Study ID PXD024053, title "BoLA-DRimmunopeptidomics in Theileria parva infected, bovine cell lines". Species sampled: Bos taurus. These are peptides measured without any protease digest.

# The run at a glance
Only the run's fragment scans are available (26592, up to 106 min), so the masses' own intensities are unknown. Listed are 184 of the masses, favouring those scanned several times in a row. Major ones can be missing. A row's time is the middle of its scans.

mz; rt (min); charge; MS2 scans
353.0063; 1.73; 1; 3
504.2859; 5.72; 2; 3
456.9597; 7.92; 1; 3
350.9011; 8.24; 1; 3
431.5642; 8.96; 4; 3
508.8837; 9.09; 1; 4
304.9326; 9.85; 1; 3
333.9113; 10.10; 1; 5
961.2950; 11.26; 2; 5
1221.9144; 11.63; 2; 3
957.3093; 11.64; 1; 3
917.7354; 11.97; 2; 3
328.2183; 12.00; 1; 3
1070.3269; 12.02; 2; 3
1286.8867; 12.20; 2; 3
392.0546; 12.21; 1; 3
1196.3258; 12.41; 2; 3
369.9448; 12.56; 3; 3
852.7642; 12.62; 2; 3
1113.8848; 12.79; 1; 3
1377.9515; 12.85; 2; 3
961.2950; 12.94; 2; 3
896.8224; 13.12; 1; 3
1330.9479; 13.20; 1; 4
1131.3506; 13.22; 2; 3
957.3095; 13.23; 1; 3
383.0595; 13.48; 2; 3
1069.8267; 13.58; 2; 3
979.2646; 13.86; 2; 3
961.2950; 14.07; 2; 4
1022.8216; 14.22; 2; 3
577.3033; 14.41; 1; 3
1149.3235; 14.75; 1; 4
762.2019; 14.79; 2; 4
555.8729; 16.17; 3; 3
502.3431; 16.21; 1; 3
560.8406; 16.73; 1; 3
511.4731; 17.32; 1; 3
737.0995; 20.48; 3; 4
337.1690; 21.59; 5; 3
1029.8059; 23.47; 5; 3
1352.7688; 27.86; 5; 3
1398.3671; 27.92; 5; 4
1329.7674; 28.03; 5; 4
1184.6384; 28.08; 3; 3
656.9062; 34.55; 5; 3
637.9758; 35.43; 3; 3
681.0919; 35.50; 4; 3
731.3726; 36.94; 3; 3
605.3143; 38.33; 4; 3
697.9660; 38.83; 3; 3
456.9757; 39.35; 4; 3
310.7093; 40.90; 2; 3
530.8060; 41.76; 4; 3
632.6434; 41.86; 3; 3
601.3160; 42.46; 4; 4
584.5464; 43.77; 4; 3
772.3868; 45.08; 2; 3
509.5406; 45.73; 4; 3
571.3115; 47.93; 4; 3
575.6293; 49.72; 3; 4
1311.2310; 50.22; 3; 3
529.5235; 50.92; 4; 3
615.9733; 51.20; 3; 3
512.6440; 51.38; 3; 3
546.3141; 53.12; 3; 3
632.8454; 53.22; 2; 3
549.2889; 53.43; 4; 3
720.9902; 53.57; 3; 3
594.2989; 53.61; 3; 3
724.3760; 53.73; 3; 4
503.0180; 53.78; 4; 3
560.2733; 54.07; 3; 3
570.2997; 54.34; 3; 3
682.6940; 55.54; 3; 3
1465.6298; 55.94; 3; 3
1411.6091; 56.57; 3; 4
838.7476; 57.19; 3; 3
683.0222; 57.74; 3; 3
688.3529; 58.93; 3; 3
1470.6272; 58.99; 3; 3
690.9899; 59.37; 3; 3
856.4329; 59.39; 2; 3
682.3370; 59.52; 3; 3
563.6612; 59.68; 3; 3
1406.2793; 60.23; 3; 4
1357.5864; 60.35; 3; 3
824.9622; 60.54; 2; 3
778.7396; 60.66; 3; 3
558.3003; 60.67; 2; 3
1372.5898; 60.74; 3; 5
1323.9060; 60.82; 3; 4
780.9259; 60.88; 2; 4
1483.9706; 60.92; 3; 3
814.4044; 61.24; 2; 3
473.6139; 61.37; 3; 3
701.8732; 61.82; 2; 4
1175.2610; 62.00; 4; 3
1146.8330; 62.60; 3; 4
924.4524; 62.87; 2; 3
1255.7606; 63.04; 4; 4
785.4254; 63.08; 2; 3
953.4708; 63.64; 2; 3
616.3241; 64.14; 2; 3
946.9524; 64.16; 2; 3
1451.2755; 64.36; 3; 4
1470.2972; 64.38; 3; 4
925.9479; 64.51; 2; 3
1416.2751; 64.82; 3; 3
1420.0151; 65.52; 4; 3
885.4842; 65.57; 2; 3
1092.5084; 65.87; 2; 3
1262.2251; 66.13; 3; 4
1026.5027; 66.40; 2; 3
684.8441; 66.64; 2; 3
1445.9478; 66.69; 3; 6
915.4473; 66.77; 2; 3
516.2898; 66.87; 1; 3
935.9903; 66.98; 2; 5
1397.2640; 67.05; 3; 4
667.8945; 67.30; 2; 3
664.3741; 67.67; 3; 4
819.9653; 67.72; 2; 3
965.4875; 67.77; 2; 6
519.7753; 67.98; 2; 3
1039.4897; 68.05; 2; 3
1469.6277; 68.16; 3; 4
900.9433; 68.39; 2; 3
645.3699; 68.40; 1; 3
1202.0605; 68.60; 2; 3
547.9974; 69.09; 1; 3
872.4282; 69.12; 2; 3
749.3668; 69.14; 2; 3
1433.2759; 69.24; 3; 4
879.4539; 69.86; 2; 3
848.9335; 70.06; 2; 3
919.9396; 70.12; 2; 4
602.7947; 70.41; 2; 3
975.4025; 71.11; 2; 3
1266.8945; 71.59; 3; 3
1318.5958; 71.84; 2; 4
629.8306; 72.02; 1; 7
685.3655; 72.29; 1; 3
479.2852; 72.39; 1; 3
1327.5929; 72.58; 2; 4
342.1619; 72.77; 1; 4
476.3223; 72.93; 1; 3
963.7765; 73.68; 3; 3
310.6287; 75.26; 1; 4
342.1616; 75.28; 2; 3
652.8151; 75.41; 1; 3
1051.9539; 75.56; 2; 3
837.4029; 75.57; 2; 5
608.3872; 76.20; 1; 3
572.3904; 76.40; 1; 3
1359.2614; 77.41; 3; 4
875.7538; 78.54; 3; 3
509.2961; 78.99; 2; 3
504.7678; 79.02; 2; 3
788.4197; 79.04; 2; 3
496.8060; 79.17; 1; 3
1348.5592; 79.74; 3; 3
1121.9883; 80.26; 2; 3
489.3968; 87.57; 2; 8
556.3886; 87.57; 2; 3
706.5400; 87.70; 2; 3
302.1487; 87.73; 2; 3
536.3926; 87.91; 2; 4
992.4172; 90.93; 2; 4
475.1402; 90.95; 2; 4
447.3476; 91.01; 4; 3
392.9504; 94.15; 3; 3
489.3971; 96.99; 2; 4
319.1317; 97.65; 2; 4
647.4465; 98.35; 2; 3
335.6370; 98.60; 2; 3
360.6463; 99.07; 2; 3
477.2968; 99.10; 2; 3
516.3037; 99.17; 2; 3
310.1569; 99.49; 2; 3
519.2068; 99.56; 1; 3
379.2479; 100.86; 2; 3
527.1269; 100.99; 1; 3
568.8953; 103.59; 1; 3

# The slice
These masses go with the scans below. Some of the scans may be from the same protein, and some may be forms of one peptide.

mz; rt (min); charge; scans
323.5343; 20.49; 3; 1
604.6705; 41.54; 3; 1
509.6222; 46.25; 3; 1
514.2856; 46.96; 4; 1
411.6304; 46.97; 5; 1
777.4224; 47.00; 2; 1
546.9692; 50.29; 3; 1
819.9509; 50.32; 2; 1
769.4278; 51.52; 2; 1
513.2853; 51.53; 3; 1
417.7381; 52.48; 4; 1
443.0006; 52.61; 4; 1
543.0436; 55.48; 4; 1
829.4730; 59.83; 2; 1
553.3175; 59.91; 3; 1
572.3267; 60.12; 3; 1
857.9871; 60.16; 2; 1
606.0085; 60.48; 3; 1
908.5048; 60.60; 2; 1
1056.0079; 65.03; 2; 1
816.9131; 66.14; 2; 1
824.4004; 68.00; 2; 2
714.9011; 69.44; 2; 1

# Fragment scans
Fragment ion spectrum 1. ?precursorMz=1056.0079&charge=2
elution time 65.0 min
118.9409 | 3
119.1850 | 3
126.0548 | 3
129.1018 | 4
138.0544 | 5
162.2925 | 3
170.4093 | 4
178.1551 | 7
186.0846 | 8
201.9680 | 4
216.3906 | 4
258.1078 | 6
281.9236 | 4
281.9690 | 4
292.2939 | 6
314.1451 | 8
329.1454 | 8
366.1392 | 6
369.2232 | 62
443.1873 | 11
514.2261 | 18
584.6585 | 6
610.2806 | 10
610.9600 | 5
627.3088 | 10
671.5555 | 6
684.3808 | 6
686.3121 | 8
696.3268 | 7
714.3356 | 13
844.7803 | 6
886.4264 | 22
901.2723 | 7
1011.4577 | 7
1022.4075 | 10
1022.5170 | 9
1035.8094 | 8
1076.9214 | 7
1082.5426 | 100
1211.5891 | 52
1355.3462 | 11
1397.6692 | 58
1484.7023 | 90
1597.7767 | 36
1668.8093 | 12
Annotation: y13 (1484.7023) | y12 (1397.6692) | y14 (1597.7767) | b5 (514.2261) | b7 (714.3356) | y15 (1668.8093) | b4 (443.1873) | b6 (627.3088) | int. EQA (329.1454) | b7-H2O (696.3268) | y1-H2O (129.1018)
Best hit: DMVPAISLAYEQAESDIMK
ID confidence: 0.60
Other possibilities: none in contention

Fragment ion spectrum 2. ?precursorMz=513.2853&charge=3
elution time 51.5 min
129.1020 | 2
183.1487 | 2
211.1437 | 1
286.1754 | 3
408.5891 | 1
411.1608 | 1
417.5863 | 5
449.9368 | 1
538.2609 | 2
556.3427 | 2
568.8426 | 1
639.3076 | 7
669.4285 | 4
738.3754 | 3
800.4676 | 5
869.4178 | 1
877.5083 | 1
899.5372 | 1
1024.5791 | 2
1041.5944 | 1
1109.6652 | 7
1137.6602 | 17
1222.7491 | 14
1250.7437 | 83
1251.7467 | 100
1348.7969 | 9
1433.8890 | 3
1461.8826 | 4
Annotation: y6 (639.3076) | b8 (800.4676) | b7 (669.4285) | y7 (738.3754) | y5 (538.2609) | b6 (556.3427) | y2-H2O (211.1437) | y8 (869.4178) | b9 (899.5372)
Best hit: SAGIKVIMVTGDHPI
ID confidence: 0.90
Other possibilities: none in contention
Probably mixed in: GVARHISRFILPIG, 3+, precursor 512.64. Ions: y3 (286.1754) | b8 (877.5083) | b9 (1024.5791) | b10 (1137.6602) | b11 (1250.7437)

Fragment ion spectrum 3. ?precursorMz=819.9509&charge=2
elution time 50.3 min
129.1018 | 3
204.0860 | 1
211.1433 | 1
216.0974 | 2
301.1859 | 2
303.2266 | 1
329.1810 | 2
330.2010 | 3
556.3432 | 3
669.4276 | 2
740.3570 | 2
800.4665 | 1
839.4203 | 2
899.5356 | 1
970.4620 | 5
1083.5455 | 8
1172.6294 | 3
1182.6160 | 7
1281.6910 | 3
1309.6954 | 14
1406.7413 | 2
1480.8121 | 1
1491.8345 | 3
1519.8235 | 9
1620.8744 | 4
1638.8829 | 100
Relative to scan 2, the neutral mass is about 101.05 Da heavier. The peaks in common include scan 2's b6, b7, b8 and b9. Shifted by that mass: that scan's y6 to 740.3570 (y7 here), y7 to 839.4203 (y8 here), y8 to 970.4620 (y9 here).
Annotation: precursor (1638.8829) | b13 (1309.6954) | b15 (1519.8235) | y10 (1083.5455) | y11 (1182.6160) | y9 (970.4620) | a13 (1281.6910) | b6 (556.3432) | b12 (1172.6294) | y3 (330.2010) | a15 (1491.8345) | a4 (301.1859) | b7 (669.4276) | b14 (1406.7413) | b4 (329.1810) | y7 (740.3570) | y8 (839.4203) | b3 (216.0974) | b9 (899.5356) | y14 (1480.8121) | b8 (800.4665)
Best hit: SAGIKVIMVTGDHPIT
ID confidence: 0.99
Other possibilities: none in contention

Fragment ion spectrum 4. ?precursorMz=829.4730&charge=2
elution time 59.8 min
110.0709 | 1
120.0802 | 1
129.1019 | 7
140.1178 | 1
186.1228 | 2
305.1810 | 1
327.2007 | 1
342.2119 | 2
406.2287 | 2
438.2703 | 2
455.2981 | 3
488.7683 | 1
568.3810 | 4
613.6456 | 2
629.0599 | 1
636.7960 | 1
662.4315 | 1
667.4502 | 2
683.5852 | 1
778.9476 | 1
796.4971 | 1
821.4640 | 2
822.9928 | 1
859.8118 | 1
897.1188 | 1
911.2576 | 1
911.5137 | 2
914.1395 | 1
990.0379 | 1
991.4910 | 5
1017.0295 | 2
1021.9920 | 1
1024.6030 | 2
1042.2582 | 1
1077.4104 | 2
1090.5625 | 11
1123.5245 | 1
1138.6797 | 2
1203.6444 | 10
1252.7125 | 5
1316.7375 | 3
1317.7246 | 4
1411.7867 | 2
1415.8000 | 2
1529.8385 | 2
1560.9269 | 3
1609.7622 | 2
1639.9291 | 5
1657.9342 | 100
Annotation: precursor (1657.9342) | y10 (1090.5625) | y11 (1203.6444) | y9 (991.4910) | b11 (1252.7125) | b5 (568.3810) | y12 (1316.7375) | b4 (455.2981) | b8 (911.5137) | y4 (406.2287) | b3 (342.2119) | y14 (1529.8385) | y13 (1415.8000) | b9 (1024.6030) | b6 (667.4502) | b4-NH3 (438.2703) | y3 (305.1810) | b7 (796.4971) | int. NVL (327.2007)
Best hit: KNVLIVEDIIDTGKT
ID confidence: 0.99
Other possibilities: none in contention

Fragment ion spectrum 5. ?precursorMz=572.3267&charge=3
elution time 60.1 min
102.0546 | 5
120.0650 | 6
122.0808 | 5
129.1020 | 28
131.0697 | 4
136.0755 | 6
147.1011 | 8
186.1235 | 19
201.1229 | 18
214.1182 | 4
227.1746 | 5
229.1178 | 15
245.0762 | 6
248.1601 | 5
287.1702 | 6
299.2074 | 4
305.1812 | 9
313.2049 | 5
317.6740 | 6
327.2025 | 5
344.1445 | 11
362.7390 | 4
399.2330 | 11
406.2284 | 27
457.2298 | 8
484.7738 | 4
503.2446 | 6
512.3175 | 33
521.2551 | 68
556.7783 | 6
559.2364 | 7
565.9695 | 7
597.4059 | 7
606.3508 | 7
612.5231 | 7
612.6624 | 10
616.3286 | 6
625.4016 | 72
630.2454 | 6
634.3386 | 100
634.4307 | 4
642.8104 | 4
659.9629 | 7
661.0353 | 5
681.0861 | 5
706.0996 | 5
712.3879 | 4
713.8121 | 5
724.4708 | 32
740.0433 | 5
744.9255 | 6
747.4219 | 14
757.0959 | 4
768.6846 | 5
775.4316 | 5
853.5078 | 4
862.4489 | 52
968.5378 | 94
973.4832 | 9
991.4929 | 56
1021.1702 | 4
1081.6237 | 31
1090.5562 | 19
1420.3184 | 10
Against scan 4, the neutral mass is about 57.03 Da heavier. The peaks in common include that scan's y3, y4, y9 and y10. Moved by the same mass: that scan's b3 to 399.2330 (b4 here), b4 to 512.3175 (b5 here), b5 to 625.4016 (b6 here), b6 to 724.4708 (b7 here), b7 to 853.5078 (b8 here).
Annotation: y6 (634.3386) | b9 (968.5378) | b6 (625.4016) | y5 (521.2551) | y9 (991.4929) | y8 (862.4489) | b5 (512.3175) | b7 (724.4708) | b10 (1081.6237) | y4 (406.2284) | b2 (186.1235) | y10 (1090.5562) | int. VE-CO (201.1229) | int. VE (229.1178) | y7 (747.4219) | int. VED (344.1445) | b4 (399.2330) | y3 (305.1812) | y9-H2O (973.4832) | int. IVED (457.2298) | a6 (597.4059) | y3-H2O (287.1702) | int. ED (245.0762) | y1 (120.0650) | y5-H2O (503.2446) | y6-H2O (616.3286) | y6(2+) (317.6740) | int. NVL (327.2025) | y1-H2O (102.0546) | int. LI (227.1746) | b6(2+) (313.2049) | y2 (248.1601) | b8 (853.5078) | b7(2+) (362.7390) | b9(2+) (484.7738) | int. NV (214.1182)
Best hit: GKNVLIVEDIIDTGKT
ID confidence: 0.99
Other possibilities: none in contention

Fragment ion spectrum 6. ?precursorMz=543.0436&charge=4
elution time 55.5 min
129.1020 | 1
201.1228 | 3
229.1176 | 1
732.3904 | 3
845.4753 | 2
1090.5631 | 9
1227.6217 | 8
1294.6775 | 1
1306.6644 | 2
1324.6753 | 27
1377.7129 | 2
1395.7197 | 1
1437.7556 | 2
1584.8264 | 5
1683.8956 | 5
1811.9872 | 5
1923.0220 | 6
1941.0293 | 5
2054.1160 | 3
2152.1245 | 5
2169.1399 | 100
Annotation: precursor (2169.1399) | y11 (1324.6753) | y9 (1090.5631) | y10 (1227.6217) | y16-H2O (1923.0220) | y16 (1941.0293) | y14 (1683.8956) | y15 (1811.9872) | y13 (1584.8264) | y17 (2054.1160) | b6 (732.3904) | a2 (201.1228) | b7 (845.4753) | y12 (1437.7556) | y11-H2O (1306.6644) | b2 (229.1176)
Best hit: DLEKVFIPHGLIMDRTER
ID confidence: 0.99
Other possibilities: none in contention

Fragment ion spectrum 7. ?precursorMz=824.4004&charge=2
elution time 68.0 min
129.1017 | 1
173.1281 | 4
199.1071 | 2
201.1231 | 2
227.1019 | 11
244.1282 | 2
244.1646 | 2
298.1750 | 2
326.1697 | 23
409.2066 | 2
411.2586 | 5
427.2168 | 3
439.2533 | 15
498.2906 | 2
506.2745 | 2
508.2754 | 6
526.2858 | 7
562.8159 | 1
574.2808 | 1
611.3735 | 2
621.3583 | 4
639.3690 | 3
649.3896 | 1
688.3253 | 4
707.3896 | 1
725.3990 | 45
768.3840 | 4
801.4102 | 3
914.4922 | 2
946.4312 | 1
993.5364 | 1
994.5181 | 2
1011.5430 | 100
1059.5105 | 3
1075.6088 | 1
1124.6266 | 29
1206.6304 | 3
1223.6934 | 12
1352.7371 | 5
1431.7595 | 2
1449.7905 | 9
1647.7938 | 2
Annotation: no assignments
Best hit: no peptide assigned

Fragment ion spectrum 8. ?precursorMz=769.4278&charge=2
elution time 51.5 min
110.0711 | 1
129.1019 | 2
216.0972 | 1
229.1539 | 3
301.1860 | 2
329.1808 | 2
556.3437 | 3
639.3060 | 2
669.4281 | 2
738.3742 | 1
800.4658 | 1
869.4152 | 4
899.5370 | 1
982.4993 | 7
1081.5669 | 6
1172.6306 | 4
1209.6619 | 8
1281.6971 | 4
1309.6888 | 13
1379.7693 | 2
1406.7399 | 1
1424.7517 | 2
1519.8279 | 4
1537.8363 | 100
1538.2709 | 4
The same neutral mass as scan 2, in a different charge state and at about the same time. The peaks in common include that scan's b6, b7, b8, b9, y6, y7 and y8.
Annotation: precursor (1537.8363) | b13 (1309.6888) | y11 (1209.6619) | y9 (982.4993) | y10 (1081.5669) | a13 (1281.6971) | b12 (1172.6306) | y8 (869.4152) | y2 (229.1539) | b6 (556.3437) | y13 (1379.7693) | a4 (301.1860) | b7 (669.4281) | b4 (329.1808) | y6 (639.3060) | b14 (1406.7399) | imm. H (110.0711) | y7 (738.3742) | b3 (216.0972) | b9 (899.5370) | b8 (800.4658)
Best hit: SAGIKVIMVTGDHPI
ID confidence: 0.99
Other possibilities: none in contention

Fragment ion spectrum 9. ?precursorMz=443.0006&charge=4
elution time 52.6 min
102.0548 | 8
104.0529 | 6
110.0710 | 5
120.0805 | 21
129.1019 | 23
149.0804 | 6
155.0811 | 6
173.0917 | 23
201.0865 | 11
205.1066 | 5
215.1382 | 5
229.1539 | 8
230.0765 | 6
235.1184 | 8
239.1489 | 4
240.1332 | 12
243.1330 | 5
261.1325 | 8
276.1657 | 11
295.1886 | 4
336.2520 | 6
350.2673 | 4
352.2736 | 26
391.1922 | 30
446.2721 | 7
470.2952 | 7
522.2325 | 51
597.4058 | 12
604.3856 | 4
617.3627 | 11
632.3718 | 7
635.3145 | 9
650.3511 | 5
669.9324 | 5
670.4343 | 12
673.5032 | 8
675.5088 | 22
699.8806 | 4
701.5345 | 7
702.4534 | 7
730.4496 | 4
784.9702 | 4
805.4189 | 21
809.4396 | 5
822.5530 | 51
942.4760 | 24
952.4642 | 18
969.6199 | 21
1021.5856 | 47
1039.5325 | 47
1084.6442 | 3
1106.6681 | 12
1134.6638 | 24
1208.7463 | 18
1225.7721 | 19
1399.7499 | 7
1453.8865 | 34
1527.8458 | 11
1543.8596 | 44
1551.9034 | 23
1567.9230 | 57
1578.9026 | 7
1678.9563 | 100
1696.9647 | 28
Annotation: y4 (522.2325) | y9 (1039.5325) | b9 (1021.5856) | y3 (391.1922) | b10 (1134.6638) | y8 (942.4760) | imm. F (120.0805) | y7 (805.4189) | a10 (1106.6681) | b5 (617.3627) | y2 (276.1657) | y5 (635.3145) | y1-H2O (102.0548) | a6 (702.4534) | b4 (470.2952) | imm. M (104.0529) | a2 (215.1382) | b2 (243.1330) | y11(2+) (650.3511) | imm. H (110.0710) | y12(2+) (699.8806) | b6 (730.4496)
Best hit: LEKVFIPHGLIMDRT
ID confidence: 0.99
Other possibilities: none in contention

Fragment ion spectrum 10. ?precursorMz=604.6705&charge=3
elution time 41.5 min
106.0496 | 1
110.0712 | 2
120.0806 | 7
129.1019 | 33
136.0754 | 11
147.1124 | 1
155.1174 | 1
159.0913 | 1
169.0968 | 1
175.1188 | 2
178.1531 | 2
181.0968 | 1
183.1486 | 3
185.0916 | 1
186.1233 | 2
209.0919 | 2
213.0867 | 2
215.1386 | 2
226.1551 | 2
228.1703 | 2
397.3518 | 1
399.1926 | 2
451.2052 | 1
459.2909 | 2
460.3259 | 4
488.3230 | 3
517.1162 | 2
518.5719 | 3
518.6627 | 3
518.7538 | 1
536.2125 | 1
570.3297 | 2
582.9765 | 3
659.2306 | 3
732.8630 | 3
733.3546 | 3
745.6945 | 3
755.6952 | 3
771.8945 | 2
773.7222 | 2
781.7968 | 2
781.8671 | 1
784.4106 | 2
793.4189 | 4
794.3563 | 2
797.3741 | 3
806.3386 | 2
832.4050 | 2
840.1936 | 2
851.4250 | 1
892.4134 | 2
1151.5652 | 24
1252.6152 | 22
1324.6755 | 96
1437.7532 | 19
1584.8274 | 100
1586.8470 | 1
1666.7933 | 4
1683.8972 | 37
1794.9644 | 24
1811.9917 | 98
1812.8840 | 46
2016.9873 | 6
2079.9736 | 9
Compared with scan 6, this peptide measures about 357.16 Da lighter. The peaks in common include that scan's y11, y12, y13 and y14. Moved by the same mass: that scan's b7 to 488.3230 (b4 here).
Annotation: y13 (1584.8274) | precursor (1811.9917) | y11 (1324.6755) | y14 (1683.8972) | y12 (1437.7532) | imm. F (120.0806) | a4 (460.3259) | b4 (488.3230) | imm. H (110.0712) | b2 (228.1703) | y13-NH3(2+) (784.4106) | y1 (175.1188)
Best hit: KVFIPHGLIMDRTER
ID confidence: 0.80
Other possibilities: none in contention

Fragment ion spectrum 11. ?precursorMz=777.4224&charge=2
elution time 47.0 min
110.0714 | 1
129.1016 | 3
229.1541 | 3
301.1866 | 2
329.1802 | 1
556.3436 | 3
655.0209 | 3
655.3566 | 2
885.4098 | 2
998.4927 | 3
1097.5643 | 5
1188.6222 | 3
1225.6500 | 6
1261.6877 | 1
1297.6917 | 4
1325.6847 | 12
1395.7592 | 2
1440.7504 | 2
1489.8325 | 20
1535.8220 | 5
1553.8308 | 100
Against scan 8, the neutral mass is about 15.99 Da heavier. Shared peaks include that scan's b4, b6 and y2. Moved by the same mass: that scan's b12 to 1188.6222, b13 to 1325.6847, y8 to 885.4098, y9 to 998.4927, y10 to 1097.5643.
Annotation: precursor (1553.8308) | b13 (1325.6847) | y11 (1225.6500) | y10 (1097.5643) | a13 (1297.6917) | y9 (998.4927) | y2 (229.1541) | b6 (556.3436) | b12 (1188.6222) | y8 (885.4098) | y13 (1395.7592) | a4 (301.1866) | b13-CH4SO (1261.6877) | imm. H (110.0714) | b4 (329.1802)
Best hit: SAGIKVIM(+15.99)VTGDHPI
ID confidence: 0.99
Other possibilities: none in contention

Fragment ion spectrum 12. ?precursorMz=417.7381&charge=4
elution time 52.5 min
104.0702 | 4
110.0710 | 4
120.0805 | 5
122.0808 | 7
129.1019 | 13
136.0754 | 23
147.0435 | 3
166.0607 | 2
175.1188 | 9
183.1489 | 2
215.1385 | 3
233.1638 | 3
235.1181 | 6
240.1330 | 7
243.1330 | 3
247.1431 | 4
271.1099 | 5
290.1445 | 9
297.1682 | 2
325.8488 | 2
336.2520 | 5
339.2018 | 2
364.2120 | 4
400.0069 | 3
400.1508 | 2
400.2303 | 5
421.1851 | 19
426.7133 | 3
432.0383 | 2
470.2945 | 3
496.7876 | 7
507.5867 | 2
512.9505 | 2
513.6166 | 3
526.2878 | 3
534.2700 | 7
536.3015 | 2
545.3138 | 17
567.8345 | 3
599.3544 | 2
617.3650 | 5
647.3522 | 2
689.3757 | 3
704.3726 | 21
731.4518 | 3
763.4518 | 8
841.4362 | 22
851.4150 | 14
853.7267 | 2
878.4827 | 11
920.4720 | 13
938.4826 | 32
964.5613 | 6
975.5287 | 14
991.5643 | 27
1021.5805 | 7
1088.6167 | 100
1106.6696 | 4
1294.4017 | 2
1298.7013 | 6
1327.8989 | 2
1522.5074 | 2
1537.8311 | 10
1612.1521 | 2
Relative to scan 9, the neutral mass is about 101.05 Da lighter. Recurring here: scan 9's b2, b4, b5 and b9. Moved by the same mass: scan 9's y2 to 175.1188 (y1 here), y3 to 290.1445 (y2 here), y4 to 421.1851 (y3 here), y5 to 534.2700 (y4 here), y7 to 704.3726 (y6 here).
Annotation: y8 (938.4826) | y7 (841.4362) | y6 (704.3726) | y3 (421.1851) | y8-H2O (920.4720) | y2 (290.1445) | y1 (175.1188) | b9 (1021.5805) | y4 (534.2700) | b8 (964.5613) | b5 (617.3650) | imm. F (120.0805) | imm. H (110.0710) | b10(2+) (567.8345) | y9(2+) (526.2878) | b2 (243.1330) | a2 (215.1385) | b4 (470.2945) | b5-H2O (599.3544) | y5 (647.3522)
Best hit: LEKVFIPHGLIMDR
ID confidence: 0.99
Other possibilities: none in contention

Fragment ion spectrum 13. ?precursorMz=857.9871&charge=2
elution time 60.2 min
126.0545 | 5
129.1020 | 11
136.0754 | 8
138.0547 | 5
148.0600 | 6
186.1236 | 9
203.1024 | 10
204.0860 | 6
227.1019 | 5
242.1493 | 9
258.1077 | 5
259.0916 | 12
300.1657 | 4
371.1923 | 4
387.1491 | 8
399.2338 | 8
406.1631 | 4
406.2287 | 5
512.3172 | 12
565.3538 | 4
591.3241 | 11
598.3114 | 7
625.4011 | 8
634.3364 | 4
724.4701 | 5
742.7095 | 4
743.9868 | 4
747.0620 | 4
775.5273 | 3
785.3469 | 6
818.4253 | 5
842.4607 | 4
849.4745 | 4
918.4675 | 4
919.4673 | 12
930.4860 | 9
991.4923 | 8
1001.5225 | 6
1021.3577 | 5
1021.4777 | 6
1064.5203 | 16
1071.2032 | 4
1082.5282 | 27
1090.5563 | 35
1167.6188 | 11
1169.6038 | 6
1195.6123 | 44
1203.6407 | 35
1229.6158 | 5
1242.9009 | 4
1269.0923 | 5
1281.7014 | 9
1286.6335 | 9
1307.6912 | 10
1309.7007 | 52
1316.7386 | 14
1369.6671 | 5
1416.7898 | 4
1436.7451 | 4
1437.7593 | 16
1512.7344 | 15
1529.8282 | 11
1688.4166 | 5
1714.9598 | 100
The same neutral mass as scan 5, at another charge and at about the same time. Recurring here: scan 5's b4, b5, b6, b7, y4, y6, y9 and y10.
Annotation: precursor (1714.9598) | y11 (1203.6407) | y10 (1090.5563) | y12 (1316.7386) | b5 (512.3172) | y14 (1529.8282) | b2 (186.1236) | b6 (625.4011) | b4 (399.2338) | y9 (991.4923) | y4 (406.2287) | b7 (724.4701) | precursor-NH3(2+) (849.4745) | b3 (300.1657) | y6 (634.3364)
Best hit: GKNVLIVEDIIDTGKT
ID confidence: 0.99
Other possibilities: none in contention

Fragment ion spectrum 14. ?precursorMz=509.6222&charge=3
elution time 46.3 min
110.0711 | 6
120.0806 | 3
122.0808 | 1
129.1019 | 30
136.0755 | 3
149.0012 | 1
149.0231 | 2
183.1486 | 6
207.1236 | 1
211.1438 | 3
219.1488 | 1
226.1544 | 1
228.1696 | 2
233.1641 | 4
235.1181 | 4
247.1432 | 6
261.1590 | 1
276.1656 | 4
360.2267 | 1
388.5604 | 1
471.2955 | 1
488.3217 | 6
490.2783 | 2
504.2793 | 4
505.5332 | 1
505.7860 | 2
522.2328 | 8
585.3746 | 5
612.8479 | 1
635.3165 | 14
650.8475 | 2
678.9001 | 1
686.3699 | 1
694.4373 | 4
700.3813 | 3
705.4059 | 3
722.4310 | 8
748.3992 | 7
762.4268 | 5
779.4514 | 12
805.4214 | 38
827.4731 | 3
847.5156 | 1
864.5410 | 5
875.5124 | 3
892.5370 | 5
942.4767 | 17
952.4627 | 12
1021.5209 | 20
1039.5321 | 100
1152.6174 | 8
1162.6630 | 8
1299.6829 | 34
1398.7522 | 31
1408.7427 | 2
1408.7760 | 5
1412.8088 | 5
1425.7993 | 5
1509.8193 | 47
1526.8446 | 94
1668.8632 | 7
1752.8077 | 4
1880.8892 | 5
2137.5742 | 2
Relative to scan 9, the neutral mass is about 242.13 Da lighter. Shared peaks include scan 9's y2, y4, y5, y7, y8 and y9. Moved by the same mass: that scan's b4 to 228.1696 (b2 here), b6 to 488.3217 (b4 here), b9 to 779.4514 (b7 here), b10 to 892.5370 (b8 here).
Annotation: y9 (1039.5321) | precursor (1526.8446) | y7 (805.4214) | y11 (1299.6829) | y12 (1398.7522) | y9-H2O (1021.5209) | y8 (942.4767) | y5 (635.3165) | b7 (779.4514) | y10 (1152.6174) | b6 (722.4310) | y4 (522.2328) | y6 (748.3992) | int. VF (247.1432) | imm. H (110.0711) | b4 (488.3217) | b5 (585.3746) | b8 (892.5370) | b7-NH3 (762.4268) | a8 (864.5410) | a6 (694.4373) | int. PH (235.1181) | int. FI-CO (233.1641) | y2 (276.1656) | b6-NH3 (705.4059) | imm. F (120.0806) | b8-NH3 (875.5124) | b2-NH3 (211.1438) | b2 (228.1696) | b4-NH3 (471.2955) | int. PH-CO (207.1236) | int. VFI (360.2267) | int. FI (261.1590) | int. VF-CO (219.1488)
Best hit: KVFIPHGLIMDRT
ID confidence: 0.99
Other possibilities: none in contention

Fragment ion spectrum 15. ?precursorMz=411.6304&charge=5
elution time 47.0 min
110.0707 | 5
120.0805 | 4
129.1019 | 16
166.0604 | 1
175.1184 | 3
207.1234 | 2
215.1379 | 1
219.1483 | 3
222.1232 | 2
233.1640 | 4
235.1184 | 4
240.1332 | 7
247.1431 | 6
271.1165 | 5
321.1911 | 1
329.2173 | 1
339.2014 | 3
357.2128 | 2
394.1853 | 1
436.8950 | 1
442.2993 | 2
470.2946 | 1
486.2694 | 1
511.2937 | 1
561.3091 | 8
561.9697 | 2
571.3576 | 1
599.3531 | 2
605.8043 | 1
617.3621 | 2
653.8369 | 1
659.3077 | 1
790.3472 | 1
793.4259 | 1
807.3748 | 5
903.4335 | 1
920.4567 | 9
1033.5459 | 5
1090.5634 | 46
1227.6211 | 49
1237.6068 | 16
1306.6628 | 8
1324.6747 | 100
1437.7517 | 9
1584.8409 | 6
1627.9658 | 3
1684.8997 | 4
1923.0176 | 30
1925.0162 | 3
Against scan 6, the neutral mass is about 115.03 Da lighter. Shared peaks include that scan's y9, y10, y11 and y12. Shifted by that mass: that scan's b6 to 617.3621 (b5 here).
Annotation: y11 (1324.6747) | y10 (1227.6211) | y9 (1090.5634) | y16-H2O (1923.0176) | y7 (920.4567) | y12 (1437.7517) | y11-H2O (1306.6628) | y4 (561.3091) | int. VF (247.1431) | y8 (1033.5459) | y6 (807.3748) | imm. H (110.0707) | imm. F (120.0805) | int. PH (235.1184) | int. VF-CO (219.1483) | y1 (175.1184) | b5-H2O (599.3531) | int. PH-CO (207.1234) | b5 (617.3621) | b6-NH3(2+) (357.2128) | y14(3+) (561.9697) | a4 (442.2993) | a2 (215.1379) | b4 (470.2946) | y6-NH3 (790.3472) | y11-H2O(2+) (653.8369) | b9(2+) (511.2937) | y7-NH3 (903.4335) | y10-NH3(2+) (605.8043) | y5-NH3 (659.3077)
Best hit: LEKVFIPHGLIMDRTER
ID confidence: 0.99
Other possibilities: none in contention

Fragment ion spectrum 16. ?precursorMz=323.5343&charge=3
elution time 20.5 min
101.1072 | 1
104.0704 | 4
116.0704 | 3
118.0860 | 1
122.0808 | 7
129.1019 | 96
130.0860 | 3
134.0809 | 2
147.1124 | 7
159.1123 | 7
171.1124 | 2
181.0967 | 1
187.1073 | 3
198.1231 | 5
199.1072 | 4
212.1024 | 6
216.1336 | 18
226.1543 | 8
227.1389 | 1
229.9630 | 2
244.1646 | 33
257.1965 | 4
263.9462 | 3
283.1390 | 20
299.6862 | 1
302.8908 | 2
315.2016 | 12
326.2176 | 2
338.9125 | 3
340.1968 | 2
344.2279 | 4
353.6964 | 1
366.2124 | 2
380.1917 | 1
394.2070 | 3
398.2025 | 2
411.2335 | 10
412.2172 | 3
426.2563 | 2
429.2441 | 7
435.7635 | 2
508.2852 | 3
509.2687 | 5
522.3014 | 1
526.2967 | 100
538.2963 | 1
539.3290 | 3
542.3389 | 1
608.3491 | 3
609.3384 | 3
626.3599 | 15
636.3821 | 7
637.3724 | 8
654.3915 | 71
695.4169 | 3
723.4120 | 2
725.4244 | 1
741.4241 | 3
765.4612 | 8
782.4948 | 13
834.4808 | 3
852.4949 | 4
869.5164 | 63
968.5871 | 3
Annotation: y5 (526.2967) | y1-H2O (129.1019) | b6 (654.3915) | y8 (869.5164) | y2 (244.1646) | int. PNA (283.1390) | int. SK (216.1336) | b3 (315.2016) | y4-H2O (411.2335) | y2-H2O (226.1543) | y7-NH3 (765.4612) | b6-H2O (636.3821) | a2 (159.1123) | y1 (147.1124) | y4 (429.2441) | int. PN (212.1024) | y5-NH3 (509.2687) | int. SK-H2O (198.1231) | y8-NH3 (852.4949) | int. KK (257.1965) | int. SKK (344.2279) | y1-NH3 (130.0860) | b2 (187.1073) | y4-NH3 (412.2172) | precursor (968.5871) | int. SKK-H2O (326.2176) | y8-H2O(2+) (426.2563) | int. KPN (340.1968) | imm. K (101.1072) | b7 (725.4244) | y2-NH3 (227.1389) | int. PNAP (380.1917)
Best hit: VSKKPNAPK
ID confidence: 0.99
Other possibilities: none in contention

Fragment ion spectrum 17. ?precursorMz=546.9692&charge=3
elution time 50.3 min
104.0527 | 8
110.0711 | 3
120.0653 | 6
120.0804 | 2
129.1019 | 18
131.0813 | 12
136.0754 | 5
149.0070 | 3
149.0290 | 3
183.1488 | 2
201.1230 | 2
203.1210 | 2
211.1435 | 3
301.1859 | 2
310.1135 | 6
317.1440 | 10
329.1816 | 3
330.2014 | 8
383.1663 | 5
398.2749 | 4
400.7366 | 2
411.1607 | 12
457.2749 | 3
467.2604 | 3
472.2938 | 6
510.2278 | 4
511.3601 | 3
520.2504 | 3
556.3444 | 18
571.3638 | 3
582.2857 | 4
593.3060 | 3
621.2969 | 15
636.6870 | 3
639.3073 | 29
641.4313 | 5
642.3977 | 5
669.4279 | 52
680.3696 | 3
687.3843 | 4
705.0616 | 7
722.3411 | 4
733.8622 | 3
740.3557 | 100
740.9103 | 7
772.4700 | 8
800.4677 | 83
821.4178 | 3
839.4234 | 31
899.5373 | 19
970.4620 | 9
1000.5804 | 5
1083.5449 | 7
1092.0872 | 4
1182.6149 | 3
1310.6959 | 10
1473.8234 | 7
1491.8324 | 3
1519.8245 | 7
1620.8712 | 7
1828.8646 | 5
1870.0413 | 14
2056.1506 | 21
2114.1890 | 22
Same neutral mass as scan 3, in a different charge state and at about the same time. Shared peaks include scan 3's b9, b15, y3, y7, y8, y9, y10 and y11.
Annotation: y7 (740.3557) | b8 (800.4677) | b7 (669.4279) | y8 (839.4234) | y6 (639.3073) | b9 (899.5373) | b6 (556.3444) | y6-H2O (621.2969) | int. TGDH (411.1607) | a2 (131.0813) | y9 (970.4620) | imm. M (104.0527) | y3 (330.2014) | a8 (772.4700) | b15 (1519.8245) | y14(2+) (740.9103) | y10 (1083.5449) | int. KVIM (472.2938) | int. GDH (310.1135) | y1 (120.0653) | b10 (1000.5804) | a7 (641.4313) | y7-H2O (722.3411) | y5 (582.2857) | int. GIKV (398.2749) | y4 (467.2604) | a15 (1491.8324) | y11 (1182.6149) | b5 (457.2749) | imm. H (110.0711) | y8-H2O (821.4178) | int. PI (211.1435) | b4 (329.1816) | int. VT (201.1230) | a4 (301.1859) | b8(2+) (400.7366) | int. PI-CO (183.1488)
Best hit: SAGIKVIMVTGDHPIT
ID confidence: 0.99
Other possibilities: none in contention

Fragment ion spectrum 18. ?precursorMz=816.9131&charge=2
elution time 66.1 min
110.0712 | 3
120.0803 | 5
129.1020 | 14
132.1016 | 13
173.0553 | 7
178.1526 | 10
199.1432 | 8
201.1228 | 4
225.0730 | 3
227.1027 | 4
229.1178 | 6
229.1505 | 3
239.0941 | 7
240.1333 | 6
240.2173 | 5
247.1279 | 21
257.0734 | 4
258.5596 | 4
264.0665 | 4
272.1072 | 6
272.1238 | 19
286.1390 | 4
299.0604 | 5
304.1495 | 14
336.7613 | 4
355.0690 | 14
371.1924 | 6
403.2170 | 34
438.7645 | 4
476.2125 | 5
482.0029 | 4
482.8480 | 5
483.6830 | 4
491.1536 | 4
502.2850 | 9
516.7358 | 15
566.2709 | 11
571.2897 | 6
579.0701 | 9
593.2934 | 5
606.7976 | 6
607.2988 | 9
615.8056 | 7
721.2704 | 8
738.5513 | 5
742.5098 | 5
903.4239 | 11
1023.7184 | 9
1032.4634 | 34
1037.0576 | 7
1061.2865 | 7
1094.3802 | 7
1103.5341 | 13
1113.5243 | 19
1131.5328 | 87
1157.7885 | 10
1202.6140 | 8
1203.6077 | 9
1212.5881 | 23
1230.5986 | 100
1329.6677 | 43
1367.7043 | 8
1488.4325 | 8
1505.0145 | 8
Annotation: b11 (1230.5986) | b10 (1131.5328) | b12 (1329.6677) | b9 (1032.4634) | y4 (403.2170) | b11-H2O (1212.5881) | y2 (247.1279) | int. VGD (272.1238) | b10-H2O (1113.5243) | b9(2+) (516.7358) | y3 (304.1495) | a10 (1103.5341) | y1 (132.1016) | b8 (903.4239) | b10(2+) (566.2709) | y5 (502.2850) | int. VV (199.1432) | b11(2+) (615.8056) | int. GD (173.0553) | b2-H2O (240.1333) | int. VVGD (371.1924) | b5-H2O (571.2897) | y2-H2O (229.1178) | b11-H2O(2+) (606.7976) | b4 (476.2125) | y3-H2O (286.1390) | int. SI (201.1228)
Best hit: EKMSINAEEVVVGDL
ID confidence: 0.99
Other possibilities: none in contention

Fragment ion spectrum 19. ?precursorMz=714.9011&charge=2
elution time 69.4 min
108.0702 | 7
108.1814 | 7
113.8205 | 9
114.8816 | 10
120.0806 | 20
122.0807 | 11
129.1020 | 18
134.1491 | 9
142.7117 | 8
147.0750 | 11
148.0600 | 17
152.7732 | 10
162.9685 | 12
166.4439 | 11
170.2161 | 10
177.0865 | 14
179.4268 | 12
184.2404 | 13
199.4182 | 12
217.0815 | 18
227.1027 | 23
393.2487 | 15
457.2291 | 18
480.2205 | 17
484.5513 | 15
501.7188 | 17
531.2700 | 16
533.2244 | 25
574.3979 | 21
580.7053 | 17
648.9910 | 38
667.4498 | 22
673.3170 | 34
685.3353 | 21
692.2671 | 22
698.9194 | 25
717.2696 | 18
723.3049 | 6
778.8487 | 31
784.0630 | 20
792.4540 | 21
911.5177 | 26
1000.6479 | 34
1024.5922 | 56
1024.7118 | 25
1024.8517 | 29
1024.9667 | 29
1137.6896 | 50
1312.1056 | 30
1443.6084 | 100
Against scan 4, this peptide measures about 229.14 Da lighter. The peaks in common include that scan's b6, b8 and b9. Shifted by that mass: scan 4's y4 to 177.0865 (y2 here).
Annotation: b9 (1024.5922) | b10 (1137.6896) | b8 (911.5177) | b6 (667.4498) | y2 (177.0865)
Best hit: KNVLIVEDIIDTG
ID confidence: 0.90
Other possibilities: none in contention

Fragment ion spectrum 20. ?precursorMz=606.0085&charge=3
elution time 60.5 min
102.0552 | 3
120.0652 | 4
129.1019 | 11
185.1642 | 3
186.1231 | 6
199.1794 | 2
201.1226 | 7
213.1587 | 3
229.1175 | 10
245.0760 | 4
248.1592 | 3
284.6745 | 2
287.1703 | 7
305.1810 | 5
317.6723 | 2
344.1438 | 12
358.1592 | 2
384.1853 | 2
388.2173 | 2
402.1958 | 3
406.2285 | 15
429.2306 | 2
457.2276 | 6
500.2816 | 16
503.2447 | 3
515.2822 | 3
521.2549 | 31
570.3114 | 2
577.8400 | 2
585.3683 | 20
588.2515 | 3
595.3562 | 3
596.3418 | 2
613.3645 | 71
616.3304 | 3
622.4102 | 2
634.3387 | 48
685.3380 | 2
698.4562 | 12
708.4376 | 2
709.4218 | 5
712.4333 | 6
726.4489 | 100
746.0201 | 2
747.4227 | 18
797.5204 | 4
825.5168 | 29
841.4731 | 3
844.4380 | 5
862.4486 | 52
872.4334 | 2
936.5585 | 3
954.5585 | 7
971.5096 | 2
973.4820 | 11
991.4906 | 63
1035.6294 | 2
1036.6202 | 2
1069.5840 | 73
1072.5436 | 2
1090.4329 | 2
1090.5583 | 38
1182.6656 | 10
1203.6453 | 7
Compared with scan 13, this peptide measures about 101.04 Da heavier. The peaks in common include that scan's y4, y6, y9, y10 and y11. Moved by the same mass: that scan's b2 to 287.1703 (b3 here), b4 to 500.2816 (b5 here), b5 to 613.3645 (b6 here), b6 to 726.4489 (b7 here), b7 to 825.5168 (b8 here).
Annotation: b7 (726.4489) | b10 (1069.5840) | b6 (613.3645) | y9 (991.4906) | y8 (862.4486) | y6 (634.3387) | y10 (1090.5583) | y5 (521.2549) | b8 (825.5168) | a6 (585.3683) | y7 (747.4227) | b5 (500.2816) | y4 (406.2285) | a7 (698.4562) | int. VED (344.1438) | y9-H2O (973.4820) | b11 (1182.6656) | int. VE (229.1175) | b3 (287.1703) | y11 (1203.6453) | b9 (954.5585) | int. VE-CO (201.1226) | int. IVED (457.2276) | int. GK (186.1231) | y8-H2O (844.4380) | y3 (305.1810) | b7-NH3 (709.4218) | a8 (797.5204) | int. ED (245.0760) | y1 (120.0652) | y5-H2O (503.2447) | y6-H2O (616.3304) | b6-H2O (595.3562) | int. DTGK (402.1958) | y2 (248.1592) | y1-H2O (102.0552) | int. VL (213.1587) | int. VL-CO (185.1642) | int. EDI (358.1592) | b6-NH3 (596.3418) | b4-NH3 (384.1853) | b7-H2O (708.4376) | y10-H2O (1072.5436) | y4-H2O (388.2173) | y6(2+) (317.6723)
Best hit: TGKNVLIVEDIIDTGKT
ID confidence: 0.99
Other possibilities: none in contention

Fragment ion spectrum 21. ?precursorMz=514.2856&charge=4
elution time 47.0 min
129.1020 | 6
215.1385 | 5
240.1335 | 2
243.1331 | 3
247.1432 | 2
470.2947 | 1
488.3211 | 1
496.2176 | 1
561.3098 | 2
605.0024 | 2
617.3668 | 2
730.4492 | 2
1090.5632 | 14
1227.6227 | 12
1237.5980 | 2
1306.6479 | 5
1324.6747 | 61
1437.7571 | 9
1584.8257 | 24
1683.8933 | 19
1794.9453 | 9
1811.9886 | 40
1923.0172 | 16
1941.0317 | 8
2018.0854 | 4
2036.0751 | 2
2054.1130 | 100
Same neutral mass as scan 15, in a different charge state and at about the same time. Shared peaks include that scan's b4, b5, y4, y9, y10, y11 and y12.
Annotation: precursor (2054.1130) | y11 (1324.6747) | y15 (1811.9886) | y13 (1584.8257) | y14 (1683.8933) | y16-H2O (1923.0172) | y9 (1090.5632) | y10 (1227.6227) | y12 (1437.7571) | y16 (1941.0317) | a2 (215.1385) | b2 (243.1331) | y4 (561.3098) | b6 (730.4492) | int. VF (247.1432) | b5 (617.3668) | b4 (470.2947) | int. KVFI (488.3211)
Best hit: LEKVFIPHGLIMDRTER
ID confidence: 0.99
Other possibilities: none in contention

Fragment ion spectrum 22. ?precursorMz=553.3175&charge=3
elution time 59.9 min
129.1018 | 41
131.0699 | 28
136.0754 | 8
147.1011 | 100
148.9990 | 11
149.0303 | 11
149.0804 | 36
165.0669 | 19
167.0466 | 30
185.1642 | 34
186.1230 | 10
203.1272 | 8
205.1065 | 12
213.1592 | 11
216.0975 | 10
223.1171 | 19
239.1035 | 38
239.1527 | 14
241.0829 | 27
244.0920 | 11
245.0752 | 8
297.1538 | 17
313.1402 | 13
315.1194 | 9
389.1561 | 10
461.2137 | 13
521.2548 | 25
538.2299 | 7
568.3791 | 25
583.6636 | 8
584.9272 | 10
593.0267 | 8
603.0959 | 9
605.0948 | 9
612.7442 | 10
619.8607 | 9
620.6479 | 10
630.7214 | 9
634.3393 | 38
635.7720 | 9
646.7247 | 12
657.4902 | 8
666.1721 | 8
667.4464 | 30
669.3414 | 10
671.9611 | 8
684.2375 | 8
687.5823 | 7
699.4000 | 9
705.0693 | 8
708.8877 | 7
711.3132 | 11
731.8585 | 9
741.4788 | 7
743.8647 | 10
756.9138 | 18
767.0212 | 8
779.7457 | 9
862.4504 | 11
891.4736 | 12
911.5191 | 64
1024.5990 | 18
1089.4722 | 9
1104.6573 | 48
Same neutral mass as scan 4, at another charge and at about the same time. Recurring here: scan 4's b5, b6, b8 and b9.
Annotation: b8 (911.5191) | y6 (634.3393) | b6 (667.4464) | b5 (568.3791) | y5 (521.2548) | b9 (1024.5990) | y14-NH3(2+) (756.9138) | y8 (862.4504) | y13-H2O(2+) (699.4000)
Best hit: KNVLIVEDIIDTGKT
ID confidence: 0.90
Other possibilities: none in contention

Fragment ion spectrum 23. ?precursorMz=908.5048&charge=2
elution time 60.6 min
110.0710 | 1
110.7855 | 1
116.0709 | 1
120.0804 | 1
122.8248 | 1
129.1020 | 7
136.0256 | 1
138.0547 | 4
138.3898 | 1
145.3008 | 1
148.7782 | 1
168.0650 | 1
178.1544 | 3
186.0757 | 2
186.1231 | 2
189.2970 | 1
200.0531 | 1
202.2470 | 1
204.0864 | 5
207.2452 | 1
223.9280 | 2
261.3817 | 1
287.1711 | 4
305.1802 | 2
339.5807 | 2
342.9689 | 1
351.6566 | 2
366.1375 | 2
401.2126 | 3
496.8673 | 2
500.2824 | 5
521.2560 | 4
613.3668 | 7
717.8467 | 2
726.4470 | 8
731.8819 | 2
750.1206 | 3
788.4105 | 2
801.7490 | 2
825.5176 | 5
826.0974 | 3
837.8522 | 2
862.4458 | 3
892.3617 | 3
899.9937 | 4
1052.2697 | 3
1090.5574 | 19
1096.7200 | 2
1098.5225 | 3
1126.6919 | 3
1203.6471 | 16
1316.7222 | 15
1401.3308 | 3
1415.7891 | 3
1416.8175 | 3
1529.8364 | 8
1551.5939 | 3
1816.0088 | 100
The same neutral mass as scan 20, in a different charge state and at about the same time. Shared peaks include scan 20's b6, b7, b8, y3, y5, y8, y10 and y11.
Annotation: precursor (1816.0088) | y10 (1090.5574) | y11 (1203.6471) | y12 (1316.7222) | b7 (726.4470) | y14 (1529.8364) | b6 (613.3668) | b5 (500.2824) | b8 (825.5176) | y5 (521.2560) | b3 (287.1711) | precursor-NH3(2+) (899.9937) | b4 (401.2126) | y13 (1415.7891) | y8 (862.4458) | y3 (305.1802)
Best hit: TGKNVLIVEDIIDTGKT
ID confidence: 0.99
Other possibilities: none in contention

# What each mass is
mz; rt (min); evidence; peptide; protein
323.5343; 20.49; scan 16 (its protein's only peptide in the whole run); VSKKPNAPK; TOP2A (rests on one peptide)
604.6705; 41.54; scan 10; KVFIPHGLIMDRTER (uncertain); HPRT1, if the peptide is right
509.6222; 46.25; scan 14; KVFIPHGLIMDRT; HPRT1
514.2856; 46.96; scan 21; LEKVFIPHGLIMDRTER; HPRT1
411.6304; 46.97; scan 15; LEKVFIPHGLIMDRTER; HPRT1
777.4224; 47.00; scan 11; SAGIKVIM(+15.99)VTGDHPI; ATP1A1 (or a close relative)
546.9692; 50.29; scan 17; SAGIKVIMVTGDHPIT; ATP1A1 (or a close relative)
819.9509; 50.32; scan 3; SAGIKVIMVTGDHPIT; ATP1A1 (or a close relative)
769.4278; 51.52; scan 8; SAGIKVIMVTGDHPI; ATP1A1 (or a close relative)
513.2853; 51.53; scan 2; SAGIKVIMVTGDHPI; ATP1A1 (or a close relative)
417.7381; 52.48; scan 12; LEKVFIPHGLIMDR; HPRT1
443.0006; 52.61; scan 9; LEKVFIPHGLIMDRT; HPRT1
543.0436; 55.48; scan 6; DLEKVFIPHGLIMDRTER; HPRT1
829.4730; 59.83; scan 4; KNVLIVEDIIDTGKT; HPRT1
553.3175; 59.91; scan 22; KNVLIVEDIIDTGKT; HPRT1
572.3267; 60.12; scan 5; GKNVLIVEDIIDTGKT; HPRT1
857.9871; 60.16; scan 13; GKNVLIVEDIIDTGKT; HPRT1
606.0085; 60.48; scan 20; TGKNVLIVEDIIDTGKT; HPRT1
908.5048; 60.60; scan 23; TGKNVLIVEDIIDTGKT; HPRT1
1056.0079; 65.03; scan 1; DMVPAISLAYEQAESDIMK (uncertain); ATP1A1, if the peptide is right
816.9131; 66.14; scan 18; EKMSINAEEVVVGDL; ATP1A1
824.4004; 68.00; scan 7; unknown; -
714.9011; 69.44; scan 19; KNVLIVEDIIDTG; HPRT1

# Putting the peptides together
- Scans 2, 3, 8, 11, 17 and 18: 3 peptides of Sodium/potassium-transporting ATPase subunit alpha-1 (ATP1A1, Q08DA1). These scans cover residues 174-188 and 606-621 of its 1021 residues. 2 of the peptides could also come from a close relative. Scan 1 may belong here too.
- Scans 4, 5, 6, 9, 12, 13, 14, 15, 19, 20, 21, 22 and 23: 9 peptides of Hypoxanthine-guanine phosphoribosyltransferase (HPRT1, Q3SZ18). These scans cover residues 31-48 and 126-142 of its 218 residues. Scan 10 may belong here too.